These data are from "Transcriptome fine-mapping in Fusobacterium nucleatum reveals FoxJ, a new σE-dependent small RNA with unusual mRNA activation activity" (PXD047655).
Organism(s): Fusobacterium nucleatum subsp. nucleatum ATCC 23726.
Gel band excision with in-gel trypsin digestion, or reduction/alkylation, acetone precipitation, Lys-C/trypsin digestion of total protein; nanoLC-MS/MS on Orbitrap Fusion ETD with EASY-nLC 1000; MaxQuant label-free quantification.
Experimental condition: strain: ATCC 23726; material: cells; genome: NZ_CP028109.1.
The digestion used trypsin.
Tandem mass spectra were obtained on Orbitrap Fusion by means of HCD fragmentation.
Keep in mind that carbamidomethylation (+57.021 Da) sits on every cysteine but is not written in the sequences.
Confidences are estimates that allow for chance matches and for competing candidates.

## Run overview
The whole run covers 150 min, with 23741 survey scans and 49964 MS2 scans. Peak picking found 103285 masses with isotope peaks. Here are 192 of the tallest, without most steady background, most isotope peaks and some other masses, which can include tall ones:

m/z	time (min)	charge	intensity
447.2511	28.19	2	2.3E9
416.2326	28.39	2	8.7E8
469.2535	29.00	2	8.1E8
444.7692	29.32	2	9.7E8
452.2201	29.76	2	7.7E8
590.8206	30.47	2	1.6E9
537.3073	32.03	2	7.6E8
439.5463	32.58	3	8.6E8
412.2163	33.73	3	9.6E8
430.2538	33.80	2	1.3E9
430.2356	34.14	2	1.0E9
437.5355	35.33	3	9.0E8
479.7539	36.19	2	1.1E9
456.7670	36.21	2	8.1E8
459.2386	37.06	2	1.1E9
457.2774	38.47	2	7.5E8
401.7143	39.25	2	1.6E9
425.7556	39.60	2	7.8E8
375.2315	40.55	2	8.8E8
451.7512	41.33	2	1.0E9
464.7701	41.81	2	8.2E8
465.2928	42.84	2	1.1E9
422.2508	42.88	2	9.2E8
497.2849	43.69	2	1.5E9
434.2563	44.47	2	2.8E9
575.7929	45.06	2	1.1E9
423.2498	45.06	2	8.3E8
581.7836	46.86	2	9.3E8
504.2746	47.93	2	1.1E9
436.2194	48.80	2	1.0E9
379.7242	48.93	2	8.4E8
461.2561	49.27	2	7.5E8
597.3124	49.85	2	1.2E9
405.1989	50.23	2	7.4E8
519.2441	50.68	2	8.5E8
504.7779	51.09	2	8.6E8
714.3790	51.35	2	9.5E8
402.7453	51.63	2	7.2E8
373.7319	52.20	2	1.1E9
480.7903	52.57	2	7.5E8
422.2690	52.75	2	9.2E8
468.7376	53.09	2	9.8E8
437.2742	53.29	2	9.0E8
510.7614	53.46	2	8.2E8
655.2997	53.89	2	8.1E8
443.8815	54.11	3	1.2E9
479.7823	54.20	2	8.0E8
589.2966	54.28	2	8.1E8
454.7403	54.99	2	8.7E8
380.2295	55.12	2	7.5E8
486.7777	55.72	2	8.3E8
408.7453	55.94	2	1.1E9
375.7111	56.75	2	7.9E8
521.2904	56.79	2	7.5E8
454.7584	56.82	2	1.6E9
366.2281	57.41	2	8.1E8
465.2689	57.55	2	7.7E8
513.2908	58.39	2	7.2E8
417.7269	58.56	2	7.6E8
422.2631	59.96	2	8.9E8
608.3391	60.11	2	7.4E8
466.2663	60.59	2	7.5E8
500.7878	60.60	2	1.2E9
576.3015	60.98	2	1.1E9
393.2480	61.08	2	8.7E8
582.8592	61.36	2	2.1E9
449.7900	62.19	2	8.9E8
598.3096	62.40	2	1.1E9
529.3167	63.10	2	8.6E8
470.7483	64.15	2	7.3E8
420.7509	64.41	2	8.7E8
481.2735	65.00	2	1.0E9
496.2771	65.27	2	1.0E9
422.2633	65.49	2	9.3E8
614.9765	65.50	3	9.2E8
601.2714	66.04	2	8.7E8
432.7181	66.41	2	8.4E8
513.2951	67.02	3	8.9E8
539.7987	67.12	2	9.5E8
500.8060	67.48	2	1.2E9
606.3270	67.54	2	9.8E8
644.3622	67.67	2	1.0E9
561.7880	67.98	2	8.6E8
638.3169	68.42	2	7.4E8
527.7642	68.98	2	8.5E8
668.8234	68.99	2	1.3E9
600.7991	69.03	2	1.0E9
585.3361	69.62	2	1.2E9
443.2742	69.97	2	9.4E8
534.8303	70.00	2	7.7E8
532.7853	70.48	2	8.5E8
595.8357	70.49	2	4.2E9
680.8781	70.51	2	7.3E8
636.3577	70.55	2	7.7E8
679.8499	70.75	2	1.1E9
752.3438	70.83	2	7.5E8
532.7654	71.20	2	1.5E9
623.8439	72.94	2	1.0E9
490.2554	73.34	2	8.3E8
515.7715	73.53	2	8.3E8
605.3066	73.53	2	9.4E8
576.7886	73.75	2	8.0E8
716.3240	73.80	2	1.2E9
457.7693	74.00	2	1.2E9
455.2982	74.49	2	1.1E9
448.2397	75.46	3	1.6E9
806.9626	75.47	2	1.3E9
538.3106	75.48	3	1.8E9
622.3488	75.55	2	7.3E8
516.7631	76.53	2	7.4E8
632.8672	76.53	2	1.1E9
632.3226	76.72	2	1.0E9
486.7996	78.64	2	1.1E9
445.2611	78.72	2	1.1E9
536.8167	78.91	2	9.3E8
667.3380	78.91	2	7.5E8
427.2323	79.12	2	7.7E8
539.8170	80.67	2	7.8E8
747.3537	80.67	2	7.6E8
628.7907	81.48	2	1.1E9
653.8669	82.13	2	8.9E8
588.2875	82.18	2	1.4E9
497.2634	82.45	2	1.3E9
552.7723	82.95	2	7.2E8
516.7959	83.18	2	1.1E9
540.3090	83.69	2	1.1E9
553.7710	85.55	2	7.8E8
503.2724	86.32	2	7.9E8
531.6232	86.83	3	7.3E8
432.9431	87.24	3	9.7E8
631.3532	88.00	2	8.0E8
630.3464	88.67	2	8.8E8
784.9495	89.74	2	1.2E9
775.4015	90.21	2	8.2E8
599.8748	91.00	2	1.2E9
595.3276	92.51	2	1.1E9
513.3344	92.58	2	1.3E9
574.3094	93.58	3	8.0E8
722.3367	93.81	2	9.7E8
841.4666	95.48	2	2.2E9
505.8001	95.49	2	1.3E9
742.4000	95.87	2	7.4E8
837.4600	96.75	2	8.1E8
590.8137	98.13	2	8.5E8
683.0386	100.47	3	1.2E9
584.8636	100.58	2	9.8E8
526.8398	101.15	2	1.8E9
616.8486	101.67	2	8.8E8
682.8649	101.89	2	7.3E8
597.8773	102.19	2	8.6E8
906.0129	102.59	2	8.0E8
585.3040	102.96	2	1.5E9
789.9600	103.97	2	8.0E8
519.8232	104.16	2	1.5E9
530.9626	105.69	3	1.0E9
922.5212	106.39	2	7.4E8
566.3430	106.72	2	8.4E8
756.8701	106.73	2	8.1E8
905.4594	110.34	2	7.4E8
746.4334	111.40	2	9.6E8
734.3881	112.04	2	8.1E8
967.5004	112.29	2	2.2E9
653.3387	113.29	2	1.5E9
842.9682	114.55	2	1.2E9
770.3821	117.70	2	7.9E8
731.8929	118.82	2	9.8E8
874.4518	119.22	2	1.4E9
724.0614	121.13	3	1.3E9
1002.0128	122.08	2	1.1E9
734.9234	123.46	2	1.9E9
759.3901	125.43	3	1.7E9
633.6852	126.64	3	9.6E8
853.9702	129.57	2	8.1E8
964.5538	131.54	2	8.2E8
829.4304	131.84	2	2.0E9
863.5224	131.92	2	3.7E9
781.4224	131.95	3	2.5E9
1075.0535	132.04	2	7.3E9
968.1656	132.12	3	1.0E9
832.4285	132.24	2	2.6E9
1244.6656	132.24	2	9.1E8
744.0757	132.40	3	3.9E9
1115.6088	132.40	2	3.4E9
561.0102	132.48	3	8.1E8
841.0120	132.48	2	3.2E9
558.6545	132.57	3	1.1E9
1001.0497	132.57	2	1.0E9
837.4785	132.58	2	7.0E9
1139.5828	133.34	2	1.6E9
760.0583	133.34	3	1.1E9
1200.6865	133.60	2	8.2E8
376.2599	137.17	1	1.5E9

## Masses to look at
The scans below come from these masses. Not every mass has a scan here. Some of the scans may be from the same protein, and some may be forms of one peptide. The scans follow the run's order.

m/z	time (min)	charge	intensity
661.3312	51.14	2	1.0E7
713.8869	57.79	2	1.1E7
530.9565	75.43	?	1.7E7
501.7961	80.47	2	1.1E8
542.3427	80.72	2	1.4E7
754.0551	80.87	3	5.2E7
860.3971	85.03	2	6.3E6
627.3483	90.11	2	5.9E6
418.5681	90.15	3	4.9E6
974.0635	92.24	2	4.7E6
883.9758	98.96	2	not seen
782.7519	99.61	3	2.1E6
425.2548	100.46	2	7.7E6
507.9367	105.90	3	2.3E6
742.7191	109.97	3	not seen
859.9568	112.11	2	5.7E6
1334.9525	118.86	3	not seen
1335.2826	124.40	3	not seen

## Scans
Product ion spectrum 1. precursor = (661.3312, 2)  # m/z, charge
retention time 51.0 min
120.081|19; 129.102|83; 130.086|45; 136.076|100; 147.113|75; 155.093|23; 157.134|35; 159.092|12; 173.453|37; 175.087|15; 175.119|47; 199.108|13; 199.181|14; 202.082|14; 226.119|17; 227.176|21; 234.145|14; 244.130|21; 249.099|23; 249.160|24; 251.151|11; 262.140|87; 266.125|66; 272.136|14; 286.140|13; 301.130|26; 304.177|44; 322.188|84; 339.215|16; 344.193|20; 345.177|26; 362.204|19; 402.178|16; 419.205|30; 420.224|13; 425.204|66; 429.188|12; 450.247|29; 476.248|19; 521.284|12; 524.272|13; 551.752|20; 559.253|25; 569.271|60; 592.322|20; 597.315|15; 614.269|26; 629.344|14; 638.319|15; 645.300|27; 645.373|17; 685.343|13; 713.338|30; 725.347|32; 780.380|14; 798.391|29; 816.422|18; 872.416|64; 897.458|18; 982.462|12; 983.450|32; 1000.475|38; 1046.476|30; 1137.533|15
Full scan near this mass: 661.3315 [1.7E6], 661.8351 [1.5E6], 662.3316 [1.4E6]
Peaks accounted for: 147.113 y1, 262.140 y2, 425.204 y3, 524.272 y4, 638.319 y5, 725.347 y6, 872.416 y7, 1000.475 y8, 1137.533 y9, 569.271 y9++, 322.188 b3, 450.247 b4, 597.315 b5, 798.391 b7, 897.458 b8, 129.102 y1-H2O, 130.086 y1-NH3, 244.130 y2-H2O, 982.462 y8-H2O, 983.450 y8-NH3, 304.177 b3-H2O, 780.380 b7-H2O, 157.134 a2, 202.082 SN internal, 251.151 IH internal, 266.125 HQ internal, 120.081 immonium F, 136.076 immonium Y
Ranked matches:
  AIHQFSNVYDK (99%)
From: DNA-binding transcriptional regulator NtrC (HMPREF0397_1031, D5RCU6)

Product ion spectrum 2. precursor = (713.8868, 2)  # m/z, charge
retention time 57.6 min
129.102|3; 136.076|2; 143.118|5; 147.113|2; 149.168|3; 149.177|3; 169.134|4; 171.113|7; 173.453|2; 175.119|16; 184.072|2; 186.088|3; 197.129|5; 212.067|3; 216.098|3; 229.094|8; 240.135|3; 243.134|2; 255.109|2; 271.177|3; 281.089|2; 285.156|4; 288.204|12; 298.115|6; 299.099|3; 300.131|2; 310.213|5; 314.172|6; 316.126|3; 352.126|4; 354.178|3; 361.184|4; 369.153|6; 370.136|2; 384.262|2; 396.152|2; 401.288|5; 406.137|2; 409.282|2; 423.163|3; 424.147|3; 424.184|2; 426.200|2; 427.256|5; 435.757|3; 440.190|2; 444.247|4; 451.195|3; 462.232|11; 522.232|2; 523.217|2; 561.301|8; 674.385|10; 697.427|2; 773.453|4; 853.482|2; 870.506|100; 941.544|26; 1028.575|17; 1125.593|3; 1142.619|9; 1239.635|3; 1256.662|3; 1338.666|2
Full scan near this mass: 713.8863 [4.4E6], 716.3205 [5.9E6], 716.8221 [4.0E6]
Peaks accounted for: 175.119 y1, 361.184 y3, 462.232 y4, 561.301 y5, 674.385 y6, 773.453 y7, 870.506 y8, 435.757 y8++, 941.544 y9, 1028.575 y10, 1142.619 y11, 1256.662 y12, 171.113 b2, 285.156 b3, 853.482 y8-NH3, 1125.593 y11-NH3, 1239.635 y12-NH3, 143.118 a2, 169.134 PV-CO internal, 186.088 AN internal, 197.129 PV internal, 229.094 NN internal, 298.115 NNS-H2O internal, 300.131 ANN internal, 310.213 PVL internal, 316.126 NNS internal, 409.282 PVLV internal
Ranked matches:
  VANNSAPVLVTGER (99%)
From: DNA-binding transcriptional regulator NtrC (HMPREF0397_1031, D5RCU6)

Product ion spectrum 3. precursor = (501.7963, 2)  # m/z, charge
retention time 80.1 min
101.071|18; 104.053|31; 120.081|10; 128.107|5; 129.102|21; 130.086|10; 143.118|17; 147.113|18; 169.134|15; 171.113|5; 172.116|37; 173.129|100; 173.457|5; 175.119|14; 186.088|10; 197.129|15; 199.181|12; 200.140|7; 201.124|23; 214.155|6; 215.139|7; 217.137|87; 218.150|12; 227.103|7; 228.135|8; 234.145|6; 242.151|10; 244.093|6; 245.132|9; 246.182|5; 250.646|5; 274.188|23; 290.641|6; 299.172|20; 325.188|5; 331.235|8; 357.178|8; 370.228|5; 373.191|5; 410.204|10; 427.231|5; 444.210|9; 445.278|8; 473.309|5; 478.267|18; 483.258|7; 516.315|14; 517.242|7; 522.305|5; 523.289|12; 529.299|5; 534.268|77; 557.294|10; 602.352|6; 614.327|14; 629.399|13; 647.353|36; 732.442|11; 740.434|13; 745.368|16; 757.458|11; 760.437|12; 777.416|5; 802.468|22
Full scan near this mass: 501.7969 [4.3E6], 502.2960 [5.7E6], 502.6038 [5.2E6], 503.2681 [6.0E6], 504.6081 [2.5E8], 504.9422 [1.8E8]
Peaks accounted for: 147.113 y1, 246.182 y2, 473.309 y4, 602.352 y5, 802.468 y7, 201.124 b2, 129.102 y1-H2O, 130.086 y1-NH3, 173.129 a2
Ranked matches:
  TVSIENLVK (90%)
From: DNA-binding transcriptional regulator NtrC (HMPREF0397_1031, D5RCU6)
Another precursor seems to contribute: MIQLANLAK [z=2] - 218.150 y2, 245.132 b2, 331.235 y3, 373.191 b3, 445.278 y4, 516.315 y5, 629.399 y6, 757.458 y7

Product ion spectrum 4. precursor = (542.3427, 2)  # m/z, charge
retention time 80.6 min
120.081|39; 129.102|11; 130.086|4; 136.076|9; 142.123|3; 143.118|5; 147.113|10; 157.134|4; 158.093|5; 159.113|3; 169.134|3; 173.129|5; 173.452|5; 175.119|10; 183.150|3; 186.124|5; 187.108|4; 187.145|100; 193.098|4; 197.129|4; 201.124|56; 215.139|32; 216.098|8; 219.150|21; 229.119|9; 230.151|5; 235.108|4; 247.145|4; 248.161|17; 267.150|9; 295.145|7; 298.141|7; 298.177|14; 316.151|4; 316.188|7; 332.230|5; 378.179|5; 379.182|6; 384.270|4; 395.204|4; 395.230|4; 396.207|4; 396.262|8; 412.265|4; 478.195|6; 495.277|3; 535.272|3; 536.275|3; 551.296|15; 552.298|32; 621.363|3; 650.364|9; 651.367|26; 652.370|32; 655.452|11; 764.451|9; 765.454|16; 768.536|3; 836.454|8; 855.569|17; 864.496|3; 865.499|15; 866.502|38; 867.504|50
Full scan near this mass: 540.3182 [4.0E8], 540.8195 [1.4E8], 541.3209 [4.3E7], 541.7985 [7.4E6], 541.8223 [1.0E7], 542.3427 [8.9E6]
Peaks accounted for: 147.113 y1, 332.230 y3, 655.452 y6, 768.536 y7, 855.569 y8, 229.119 b2, 316.151 b3, 129.102 y1-H2O, 130.086 y1-NH3, 298.141 b3-H2O, 621.363 b6-H2O, 201.124 a2
Ranked matches:
  DISILPLGKK (98%)
From: Inner membrane protein CreD (HMPREF0397_1237, D5RDF2)

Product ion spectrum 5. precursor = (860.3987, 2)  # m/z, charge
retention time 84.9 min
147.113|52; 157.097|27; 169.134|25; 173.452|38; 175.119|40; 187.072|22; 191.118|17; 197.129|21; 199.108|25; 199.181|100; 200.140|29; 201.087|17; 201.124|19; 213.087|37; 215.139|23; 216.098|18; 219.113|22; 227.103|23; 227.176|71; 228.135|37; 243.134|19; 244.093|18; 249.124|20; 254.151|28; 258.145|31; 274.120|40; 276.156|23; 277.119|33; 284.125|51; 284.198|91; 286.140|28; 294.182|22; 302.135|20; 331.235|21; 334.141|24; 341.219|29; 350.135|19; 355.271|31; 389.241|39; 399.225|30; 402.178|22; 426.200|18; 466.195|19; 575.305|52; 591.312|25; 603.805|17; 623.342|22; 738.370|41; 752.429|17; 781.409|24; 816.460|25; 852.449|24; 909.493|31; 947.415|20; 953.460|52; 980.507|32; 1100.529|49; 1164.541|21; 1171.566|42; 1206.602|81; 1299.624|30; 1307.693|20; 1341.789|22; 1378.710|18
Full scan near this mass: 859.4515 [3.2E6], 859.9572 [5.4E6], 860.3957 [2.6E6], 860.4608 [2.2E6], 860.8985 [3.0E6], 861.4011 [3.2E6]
Peaks accounted for: 147.113 y1, 276.156 y2, 389.241 y3, 575.305 y5, 738.370 y6, 953.460 y8, 1100.529 y9, 1171.566 y10, 1299.624 y12, 258.145 y2-H2O, 274.120 b3-H2O, 334.141 FEG internal, 350.135 YGE internal
Ranked matches:
  GSFEGAAFSQYGELEK (99%)
From: DNA-binding transcriptional regulator NtrC (HMPREF0397_1031, D5RCU6)

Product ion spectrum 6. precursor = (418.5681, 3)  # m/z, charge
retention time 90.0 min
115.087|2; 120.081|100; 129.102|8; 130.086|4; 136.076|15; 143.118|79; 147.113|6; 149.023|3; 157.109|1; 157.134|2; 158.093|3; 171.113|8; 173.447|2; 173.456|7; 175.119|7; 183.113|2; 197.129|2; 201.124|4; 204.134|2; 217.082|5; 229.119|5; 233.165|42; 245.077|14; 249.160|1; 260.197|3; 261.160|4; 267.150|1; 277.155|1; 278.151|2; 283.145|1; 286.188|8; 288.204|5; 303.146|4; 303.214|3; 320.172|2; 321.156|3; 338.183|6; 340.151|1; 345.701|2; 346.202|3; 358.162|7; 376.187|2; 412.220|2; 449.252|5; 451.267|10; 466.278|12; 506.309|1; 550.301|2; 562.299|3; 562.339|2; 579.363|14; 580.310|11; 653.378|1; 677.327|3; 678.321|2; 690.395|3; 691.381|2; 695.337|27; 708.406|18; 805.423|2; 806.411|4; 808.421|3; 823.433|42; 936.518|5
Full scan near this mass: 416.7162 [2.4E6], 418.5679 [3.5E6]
Peaks accounted for: 147.113 y1, 303.214 y2, 466.278 y3, 579.363 y4, 708.406 y5, 823.433 y6, 412.220 y6++, 936.518 y7, 171.113 b2, 129.102 y1-H2O, 130.086 y1-NH3, 286.188 y2-NH3, 449.252 y3-NH3, 562.339 y4-NH3, 690.395 y5-H2O, 691.381 y5-NH3, 345.701 y5-H2O++, 805.423 y6-H2O, 806.411 y6-NH3, 143.118 a2, 201.124 ID-CO internal, 217.082 DE-CO internal, 229.119 ID internal, 233.165 LF-CO internal, 245.077 DE internal, 249.160 LY-CO internal, 261.160 LF internal, 277.155 LY internal, 320.172 YR internal, 340.151 IDE-H2O internal, 358.162 IDE internal, 376.187 FID internal, 562.299 ELYR internal, 120.081 immonium F, 136.076 immonium Y
Ranked matches:
  GLFIDELYRK (99%)
From: DNA-binding transcriptional regulator NtrC (HMPREF0397_1031, D5RCU6)

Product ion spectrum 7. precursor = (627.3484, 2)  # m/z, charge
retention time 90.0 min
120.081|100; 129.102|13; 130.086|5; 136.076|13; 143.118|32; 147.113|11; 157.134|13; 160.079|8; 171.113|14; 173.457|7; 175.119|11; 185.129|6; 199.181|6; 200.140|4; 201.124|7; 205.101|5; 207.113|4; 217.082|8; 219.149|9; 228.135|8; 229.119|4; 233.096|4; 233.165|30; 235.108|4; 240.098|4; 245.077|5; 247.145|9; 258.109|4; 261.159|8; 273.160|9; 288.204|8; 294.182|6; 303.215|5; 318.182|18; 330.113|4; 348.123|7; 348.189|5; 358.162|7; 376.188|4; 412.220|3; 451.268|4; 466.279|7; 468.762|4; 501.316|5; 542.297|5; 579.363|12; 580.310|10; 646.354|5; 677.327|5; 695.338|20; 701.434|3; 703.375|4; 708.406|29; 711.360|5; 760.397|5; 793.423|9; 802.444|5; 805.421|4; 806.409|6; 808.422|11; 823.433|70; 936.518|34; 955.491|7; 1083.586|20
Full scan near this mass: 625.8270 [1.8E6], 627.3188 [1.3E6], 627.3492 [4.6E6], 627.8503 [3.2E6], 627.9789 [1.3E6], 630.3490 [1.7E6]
The same neutral mass as scan 6, in a different charge state and at about the same time. Shared peaks include that scan's y1, y2, y3, y4, y5, y6, y6++ and y7.
Peaks accounted for: 147.113 y1, 303.215 y2, 466.279 y3, 579.363 y4, 708.406 y5, 823.433 y6, 412.220 y6++, 936.518 y7, 468.762 y7++, 1083.586 y8, 542.297 y8++, 171.113 b2, 318.182 b3, 129.102 y1-H2O, 130.086 y1-NH3, 805.421 y6-H2O, 806.409 y6-NH3, 143.118 a2, 201.124 ID-CO internal, 217.082 DE-CO internal, 229.119 ID internal, 233.165 LF-CO internal, 245.077 DE internal, 261.159 LF internal, 358.162 IDE internal, 376.188 FID internal, 120.081 immonium F, 136.076 immonium Y
Ranked matches:
  GLFIDELYRK (99%)
From: DNA-binding transcriptional regulator NtrC (HMPREF0397_1031, D5RCU6)

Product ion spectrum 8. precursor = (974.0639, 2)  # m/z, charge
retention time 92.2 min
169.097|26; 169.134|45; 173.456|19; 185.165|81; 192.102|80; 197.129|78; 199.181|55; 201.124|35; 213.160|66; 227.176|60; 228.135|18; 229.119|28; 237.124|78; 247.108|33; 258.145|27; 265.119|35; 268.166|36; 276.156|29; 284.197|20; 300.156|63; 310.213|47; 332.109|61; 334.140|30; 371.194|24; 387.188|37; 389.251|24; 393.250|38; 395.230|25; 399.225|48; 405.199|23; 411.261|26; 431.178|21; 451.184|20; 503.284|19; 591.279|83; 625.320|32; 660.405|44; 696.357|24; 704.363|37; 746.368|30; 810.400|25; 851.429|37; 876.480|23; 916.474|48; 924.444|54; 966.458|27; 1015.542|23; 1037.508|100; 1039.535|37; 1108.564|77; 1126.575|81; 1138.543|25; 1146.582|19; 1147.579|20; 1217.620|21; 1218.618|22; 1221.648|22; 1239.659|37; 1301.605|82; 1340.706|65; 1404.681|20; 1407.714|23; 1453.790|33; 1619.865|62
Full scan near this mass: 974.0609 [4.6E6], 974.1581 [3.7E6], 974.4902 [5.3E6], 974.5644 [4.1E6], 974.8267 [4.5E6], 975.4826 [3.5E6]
Peaks accounted for: 389.251 y3, 660.405 y6, 876.480 y8, 1039.535 y9, 1126.575 y10, 1239.659 y11, 1340.706 y12, 1453.790 y13, 227.176 b2, 1108.564 y10-H2O, 1221.648 y11-H2O, 199.181 a2, 268.166 APV internal, 310.213 PVI internal, 387.188 DTGI internal, 411.261 PVIT internal
Ranked matches:
  IIAPVITISYTDTGINKK (99%)
From: Inner membrane protein CreD (HMPREF0397_1237, D5RDF2)

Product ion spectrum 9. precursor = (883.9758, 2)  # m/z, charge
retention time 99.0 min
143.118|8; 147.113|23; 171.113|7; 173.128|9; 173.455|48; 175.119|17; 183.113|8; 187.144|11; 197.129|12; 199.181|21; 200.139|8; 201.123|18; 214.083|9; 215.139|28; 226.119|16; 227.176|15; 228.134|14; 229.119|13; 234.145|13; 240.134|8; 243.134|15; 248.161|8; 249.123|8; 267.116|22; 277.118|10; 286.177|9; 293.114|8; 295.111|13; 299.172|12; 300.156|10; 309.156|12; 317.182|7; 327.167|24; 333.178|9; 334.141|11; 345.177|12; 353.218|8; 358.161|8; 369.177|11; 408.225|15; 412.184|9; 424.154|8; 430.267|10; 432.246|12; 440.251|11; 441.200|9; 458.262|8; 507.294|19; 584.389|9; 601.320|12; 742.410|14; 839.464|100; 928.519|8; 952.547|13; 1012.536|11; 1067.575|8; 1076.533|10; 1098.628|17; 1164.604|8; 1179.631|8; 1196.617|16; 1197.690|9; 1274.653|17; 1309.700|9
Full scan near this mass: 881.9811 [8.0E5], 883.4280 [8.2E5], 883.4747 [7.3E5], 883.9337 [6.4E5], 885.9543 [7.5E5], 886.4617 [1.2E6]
Peaks accounted for: 147.113 y1, 333.178 y3, 432.246 y4, 742.410 y7, 839.464 y8, 952.547 y9, 1067.575 y10, 1196.617 y11, 1309.700 y12, 345.177 b4, 458.262 b5, 214.083 b3-H2O, 327.167 b4-H2O, 440.251 b5-H2O, 317.182 a4, 430.267 a5, 309.156 PPN internal, 358.161 IED internal, 408.225 PPNV internal, 507.294 PPNVV internal
Ranked matches:
  GSSILIEDLPPNVVGEK (90%)
From: DNA-binding transcriptional regulator NtrC (HMPREF0397_1031, D5RCU6)

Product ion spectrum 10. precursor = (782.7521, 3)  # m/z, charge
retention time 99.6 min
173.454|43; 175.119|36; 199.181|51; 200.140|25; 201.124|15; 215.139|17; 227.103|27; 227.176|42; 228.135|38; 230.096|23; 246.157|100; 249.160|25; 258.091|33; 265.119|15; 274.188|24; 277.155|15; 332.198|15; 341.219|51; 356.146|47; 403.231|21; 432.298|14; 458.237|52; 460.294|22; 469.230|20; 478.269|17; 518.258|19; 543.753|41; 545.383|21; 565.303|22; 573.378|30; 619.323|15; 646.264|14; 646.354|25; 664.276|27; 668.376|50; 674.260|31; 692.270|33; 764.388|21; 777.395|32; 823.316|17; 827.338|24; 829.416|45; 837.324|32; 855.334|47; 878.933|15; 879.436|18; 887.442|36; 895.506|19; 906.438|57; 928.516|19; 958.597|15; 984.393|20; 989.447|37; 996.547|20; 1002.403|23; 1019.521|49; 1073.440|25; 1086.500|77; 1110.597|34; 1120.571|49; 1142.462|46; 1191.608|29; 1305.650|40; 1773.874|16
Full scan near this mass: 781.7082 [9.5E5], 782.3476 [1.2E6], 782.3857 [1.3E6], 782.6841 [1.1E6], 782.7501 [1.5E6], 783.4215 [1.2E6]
Peaks accounted for: 175.119 y1, 274.188 y2, 403.231 y3, 518.258 y4, 646.354 y5, 777.395 y6, 906.438 y7, 1019.521 y8, 1120.571 y9, 1191.608 y10, 1305.650 y11, 1773.874 y15, 887.442 y15++, 460.294 b4, 573.378 b5, 928.516 b8, 878.933 y15-NH3++, 432.298 a4, 545.383 a5, 332.198 FAI internal, 356.146 PEE internal, 469.230 LPEE internal, 879.436 y15-NH3++ isotope
Ranked matches:
  KFAILPEELNATIEMKDEVR (99%)
From: Inner membrane protein CreD (HMPREF0397_1237, D5RDF2)

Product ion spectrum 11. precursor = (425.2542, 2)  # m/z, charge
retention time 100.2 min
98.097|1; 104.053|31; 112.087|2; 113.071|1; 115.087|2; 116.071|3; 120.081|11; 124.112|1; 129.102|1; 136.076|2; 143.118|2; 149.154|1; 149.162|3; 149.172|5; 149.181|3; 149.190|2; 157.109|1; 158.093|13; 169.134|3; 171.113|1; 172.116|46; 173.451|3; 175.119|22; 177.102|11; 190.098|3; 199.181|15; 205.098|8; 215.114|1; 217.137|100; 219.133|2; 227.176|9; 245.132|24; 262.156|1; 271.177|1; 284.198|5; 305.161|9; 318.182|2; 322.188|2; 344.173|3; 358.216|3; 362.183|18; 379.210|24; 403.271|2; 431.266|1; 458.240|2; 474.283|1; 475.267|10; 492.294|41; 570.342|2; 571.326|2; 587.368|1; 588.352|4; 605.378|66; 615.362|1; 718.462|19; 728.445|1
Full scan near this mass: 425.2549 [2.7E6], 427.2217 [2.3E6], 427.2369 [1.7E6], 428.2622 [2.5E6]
Peaks accounted for: 175.119 y1, 322.188 y2, 379.210 y3, 492.294 y4, 605.378 y5, 718.462 y6, 245.132 b2, 358.216 b3, 157.109 y1-H2O, 158.093 y1-NH3, 305.161 y2-NH3, 362.183 y3-NH3, 474.283 y4-H2O, 475.267 y4-NH3, 588.352 y5-NH3, 217.137 a2, 143.118 LG-CO internal, 171.113 LG internal, 177.102 GF-CO internal, 199.181 LL-CO internal, 205.098 GF internal, 227.176 LL internal, 284.198 LLG internal, 318.182 LGF internal, 431.266 LLGF internal, 104.053 immonium M, 112.087 immonium R-NH3, 120.081 immonium F
Ranked matches:
  MLLLGFR (99%)
From: DNA-binding transcriptional regulator NtrC (HMPREF0397_1031, D5RCU6)

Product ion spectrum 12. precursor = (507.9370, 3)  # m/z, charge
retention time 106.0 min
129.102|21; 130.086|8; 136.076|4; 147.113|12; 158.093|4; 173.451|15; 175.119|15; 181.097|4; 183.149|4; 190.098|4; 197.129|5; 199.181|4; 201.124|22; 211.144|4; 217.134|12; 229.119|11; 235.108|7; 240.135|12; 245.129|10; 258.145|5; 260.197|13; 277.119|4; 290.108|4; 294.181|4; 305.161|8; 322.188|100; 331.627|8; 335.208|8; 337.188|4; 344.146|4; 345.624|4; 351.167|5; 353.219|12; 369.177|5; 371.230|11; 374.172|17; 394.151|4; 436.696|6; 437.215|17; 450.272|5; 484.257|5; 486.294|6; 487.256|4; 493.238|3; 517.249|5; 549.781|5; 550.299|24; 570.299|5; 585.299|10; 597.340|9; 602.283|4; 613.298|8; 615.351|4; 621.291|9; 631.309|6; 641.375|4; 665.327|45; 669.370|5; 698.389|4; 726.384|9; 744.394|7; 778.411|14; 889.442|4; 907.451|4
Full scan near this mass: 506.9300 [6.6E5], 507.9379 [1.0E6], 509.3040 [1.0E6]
Peaks accounted for: 175.119 y1, 322.188 y2, 437.215 y3, 550.299 y4, 665.327 y5, 778.411 y6, 907.451 y7, 258.145 b2, 371.230 b3, 615.351 b5, 744.394 b6, 158.093 y1-NH3, 305.161 y2-NH3, 889.442 y7-H2O, 240.135 b2-H2O, 353.219 b3-H2O, 450.272 b4-H2O, 597.340 b5-H2O, 726.384 b6-H2O, 183.149 IP-CO internal, 201.124 ID-CO internal, 211.144 IP internal, 217.134 PF-CO internal, 229.119 ID internal, 245.129 PF internal, 277.119 FE internal, 344.146 DID internal, 374.172 PFE internal, 487.256 IPFE internal, 602.283 PFEID internal
Ranked matches:
  EKIPFEIDIDFR (99%)
From: Inner membrane protein CreD (HMPREF0397_1237, D5RDF2)

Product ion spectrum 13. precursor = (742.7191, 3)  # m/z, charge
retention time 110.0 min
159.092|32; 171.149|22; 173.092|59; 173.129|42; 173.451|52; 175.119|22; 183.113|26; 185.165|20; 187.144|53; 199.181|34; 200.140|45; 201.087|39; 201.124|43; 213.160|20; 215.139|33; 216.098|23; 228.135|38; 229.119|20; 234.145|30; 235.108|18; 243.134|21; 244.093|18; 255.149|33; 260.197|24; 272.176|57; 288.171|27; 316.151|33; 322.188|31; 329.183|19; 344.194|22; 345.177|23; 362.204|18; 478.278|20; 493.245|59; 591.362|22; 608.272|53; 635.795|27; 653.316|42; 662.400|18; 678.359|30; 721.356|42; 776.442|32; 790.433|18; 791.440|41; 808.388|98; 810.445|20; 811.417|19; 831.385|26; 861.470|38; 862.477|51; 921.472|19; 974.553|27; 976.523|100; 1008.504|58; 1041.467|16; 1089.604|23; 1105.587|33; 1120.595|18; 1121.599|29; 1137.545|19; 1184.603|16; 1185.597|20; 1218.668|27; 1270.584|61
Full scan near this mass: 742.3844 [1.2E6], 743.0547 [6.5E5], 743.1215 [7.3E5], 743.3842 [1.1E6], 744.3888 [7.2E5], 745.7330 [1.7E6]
Peaks accounted for: 234.145 y2, 362.204 y3, 493.245 y4, 608.272 y5, 721.356 y6, 808.388 y7, 921.472 y8, 1008.504 y9, 1137.545 y10, 201.087 b2, 678.359 b7, 791.440 b8, 862.477 b9, 976.523 b10, 1089.604 b11, 344.194 y3-H2O, 345.177 y3-NH3, 173.092 a2, 228.135 GGI internal, 244.093 EGG internal, 316.151 SLD internal, 322.188 HLA internal
Ranked matches:
  AEGGILHLANIESLSLDMQSK (99%)
From: DNA-binding transcriptional regulator NtrC (HMPREF0397_1031, D5RCU6)

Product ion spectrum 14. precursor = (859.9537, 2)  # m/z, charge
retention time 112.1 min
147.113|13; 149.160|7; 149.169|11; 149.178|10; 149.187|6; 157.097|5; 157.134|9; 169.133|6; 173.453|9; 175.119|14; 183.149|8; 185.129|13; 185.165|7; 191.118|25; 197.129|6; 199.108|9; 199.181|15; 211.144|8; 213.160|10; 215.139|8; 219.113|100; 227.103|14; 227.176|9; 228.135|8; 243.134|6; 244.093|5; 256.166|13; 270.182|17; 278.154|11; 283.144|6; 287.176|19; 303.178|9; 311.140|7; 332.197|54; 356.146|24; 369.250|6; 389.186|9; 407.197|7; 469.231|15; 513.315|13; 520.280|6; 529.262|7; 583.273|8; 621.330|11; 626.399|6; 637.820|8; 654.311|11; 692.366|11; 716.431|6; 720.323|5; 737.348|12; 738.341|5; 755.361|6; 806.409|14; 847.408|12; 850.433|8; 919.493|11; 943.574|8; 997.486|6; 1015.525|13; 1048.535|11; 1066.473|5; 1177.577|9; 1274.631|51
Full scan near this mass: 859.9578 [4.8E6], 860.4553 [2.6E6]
Peaks accounted for: 147.113 y1, 278.154 y2, 407.197 y3, 520.280 y4, 621.330 y5, 692.366 y6, 806.409 y7, 919.493 y8, 1048.535 y9, 1177.577 y10, 1274.631 y11, 637.820 y11++, 219.113 b2, 332.197 b3, 389.186 y3-H2O, 191.118 a2, 157.134 AI-CO internal, 183.149 LP-CO internal, 185.129 AI internal, 197.129 TI-H2O internal, 199.108 PE-CO internal, 199.181 IL-CO internal, 211.144 LP internal, 215.139 TI internal, 227.103 PE internal, 227.176 IL internal, 228.135 LN internal, 243.134 EL internal, 356.146 PEE internal, 469.231 LPEE internal, 583.273 PEELN internal, 654.311 PEELNA internal
Ranked matches:
  FAILPEELNATIEMK (99%)
From: Inner membrane protein CreD (HMPREF0397_1237, D5RDF2)

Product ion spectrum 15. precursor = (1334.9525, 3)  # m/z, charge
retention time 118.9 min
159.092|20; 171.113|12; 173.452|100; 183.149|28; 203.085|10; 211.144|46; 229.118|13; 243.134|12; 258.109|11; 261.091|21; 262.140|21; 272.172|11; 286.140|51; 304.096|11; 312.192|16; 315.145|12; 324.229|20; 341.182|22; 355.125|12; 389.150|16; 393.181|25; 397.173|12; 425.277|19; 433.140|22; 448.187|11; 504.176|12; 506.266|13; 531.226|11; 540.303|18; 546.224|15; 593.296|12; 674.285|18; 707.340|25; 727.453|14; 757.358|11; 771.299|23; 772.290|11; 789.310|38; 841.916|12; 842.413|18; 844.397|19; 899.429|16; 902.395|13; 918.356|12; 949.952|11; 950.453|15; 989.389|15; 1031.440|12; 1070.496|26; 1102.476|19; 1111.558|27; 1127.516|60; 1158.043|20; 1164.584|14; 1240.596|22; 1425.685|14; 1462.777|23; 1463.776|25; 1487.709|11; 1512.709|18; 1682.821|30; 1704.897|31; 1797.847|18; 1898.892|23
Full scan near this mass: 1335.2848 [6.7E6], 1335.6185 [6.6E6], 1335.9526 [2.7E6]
Peaks accounted for: 262.140 y2, 393.181 y3, 506.266 y4, 593.296 y5, 707.340 y6, 844.397 y7, 1070.496 y9, 1127.516 y10, 1240.596 y11, 1425.685 y13, 1512.709 y14, 1682.821 y16, 841.916 y16++, 1797.847 y17, 899.429 y17++, 1898.892 y18, 949.952 y18++, 1111.558 y21++, 171.113 b2, 286.140 b3, 546.224 b5, 674.285 b6, 789.310 b7, 902.395 b8, 1031.440 b9, 1102.476 b10, 771.299 b7-H2O, 772.290 b7-NH3, 183.149 PL-CO internal, 203.085 AM internal, 211.144 PL internal, 229.118 DL internal, 243.134 LE internal, 258.109 EQ internal, 261.091 ME internal, 304.096 GDM internal, 312.192 TPL internal, 324.229 PLI internal, 389.150 MEQ internal, 425.277 TPLI internal, 433.140 GDME internal, 504.176 DMEQ internal, 540.303 PLITN(deam) internal, 842.413 y16++ isotope, 950.453 y18++ isotope
Ranked matches:
  IGDMEQDLEAMSGTMATPLITN(deam)GISGQLGPEHNSIMDK (90%)
From: Inner membrane protein CreD (HMPREF0397_1237, D5RDF2)

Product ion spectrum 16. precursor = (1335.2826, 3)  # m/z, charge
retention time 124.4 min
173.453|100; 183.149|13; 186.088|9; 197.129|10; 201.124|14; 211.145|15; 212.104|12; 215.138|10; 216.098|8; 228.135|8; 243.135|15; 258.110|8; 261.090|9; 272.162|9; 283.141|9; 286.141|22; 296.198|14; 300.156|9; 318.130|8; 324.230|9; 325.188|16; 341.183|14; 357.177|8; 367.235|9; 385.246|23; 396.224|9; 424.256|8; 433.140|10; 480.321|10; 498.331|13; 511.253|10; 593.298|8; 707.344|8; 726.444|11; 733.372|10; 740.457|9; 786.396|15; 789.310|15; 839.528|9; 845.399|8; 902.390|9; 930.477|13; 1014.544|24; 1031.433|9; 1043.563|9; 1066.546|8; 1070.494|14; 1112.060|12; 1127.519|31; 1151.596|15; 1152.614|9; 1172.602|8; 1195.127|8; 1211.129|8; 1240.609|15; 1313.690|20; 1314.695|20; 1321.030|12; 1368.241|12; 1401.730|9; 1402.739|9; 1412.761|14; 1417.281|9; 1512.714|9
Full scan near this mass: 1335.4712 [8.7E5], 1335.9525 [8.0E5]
Peaks accounted for: 593.298 y5, 707.344 y6, 1070.494 y9, 1127.519 y10, 1240.609 y11, 1512.714 y14, 286.141 b3, 789.310 b7, 902.390 b8, 1031.433 b9
Ranked matches:
  IGDMEQDLEAMSGTMATPLITN(deam)GISGQLGPEHNSIMDK picked at isotope +1 (85%)
  something unlisted (15%)
From: Inner membrane protein CreD (HMPREF0397_1237, D5RDF2)

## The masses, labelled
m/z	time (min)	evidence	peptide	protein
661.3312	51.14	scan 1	AIHQFSNVYDK	DNA-binding transcriptional regulator NtrC (D5RCU6)
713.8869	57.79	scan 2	VANNSAPVLVTGER	DNA-binding transcriptional regulator NtrC (D5RCU6)
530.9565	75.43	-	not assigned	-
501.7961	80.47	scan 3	TVSIENLVK	DNA-binding transcriptional regulator NtrC (D5RCU6)
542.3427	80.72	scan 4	DISILPLGKK	Inner membrane protein CreD (D5RDF2)
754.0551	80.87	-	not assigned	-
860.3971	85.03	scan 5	GSFEGAAFSQYGELEK	DNA-binding transcriptional regulator NtrC (D5RCU6)
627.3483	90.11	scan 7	GLFIDELYRK	DNA-binding transcriptional regulator NtrC (D5RCU6)
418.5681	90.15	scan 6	GLFIDELYRK	DNA-binding transcriptional regulator NtrC (D5RCU6)
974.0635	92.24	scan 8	IIAPVITISYTDTGINKK	Inner membrane protein CreD (D5RDF2)
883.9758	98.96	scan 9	GSSILIEDLPPNVVGEK	DNA-binding transcriptional regulator NtrC (D5RCU6)
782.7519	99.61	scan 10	KFAILPEELNATIEMKDEVR	Inner membrane protein CreD (D5RDF2)
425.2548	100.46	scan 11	MLLLGFR	DNA-binding transcriptional regulator NtrC (D5RCU6)
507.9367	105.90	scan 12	EKIPFEIDIDFR	Inner membrane protein CreD (D5RDF2)
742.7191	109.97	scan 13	AEGGILHLANIESLSLDMQSK	DNA-binding transcriptional regulator NtrC (D5RCU6)
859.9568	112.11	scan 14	FAILPEELNATIEMK	Inner membrane protein CreD (D5RDF2)
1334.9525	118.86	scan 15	IGDMEQDLEAMSGTMATPLITN(deam)GISGQLGPEHNSIMDK	Inner membrane protein CreD (D5RDF2)
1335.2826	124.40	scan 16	IGDMEQDLEAMSGTMATPLITN(deam)GISGQLGPEHNSIMDK picked at isotope +1	Inner membrane protein CreD (D5RDF2)

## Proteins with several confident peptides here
- Scans 1, 2, 3, 5, 6, 7, 9, 11 and 13: 8 peptides of DNA-binding transcriptional regulator NtrC (HMPREF0397_1031, D5RCU6). These scans cover residues 1-7, 151-164, 174-184, 209-245, 285-294, 367-383 and 393-401 of its 464 residues.
- Scans 4, 8, 10, 12, 14, 15 and 16: 6 peptides of Inner membrane protein CreD (HMPREF0397_1237, D5RDF2). These scans cover residues 67-84, 101-120, 173-222 and 226-235 of its 472 residues.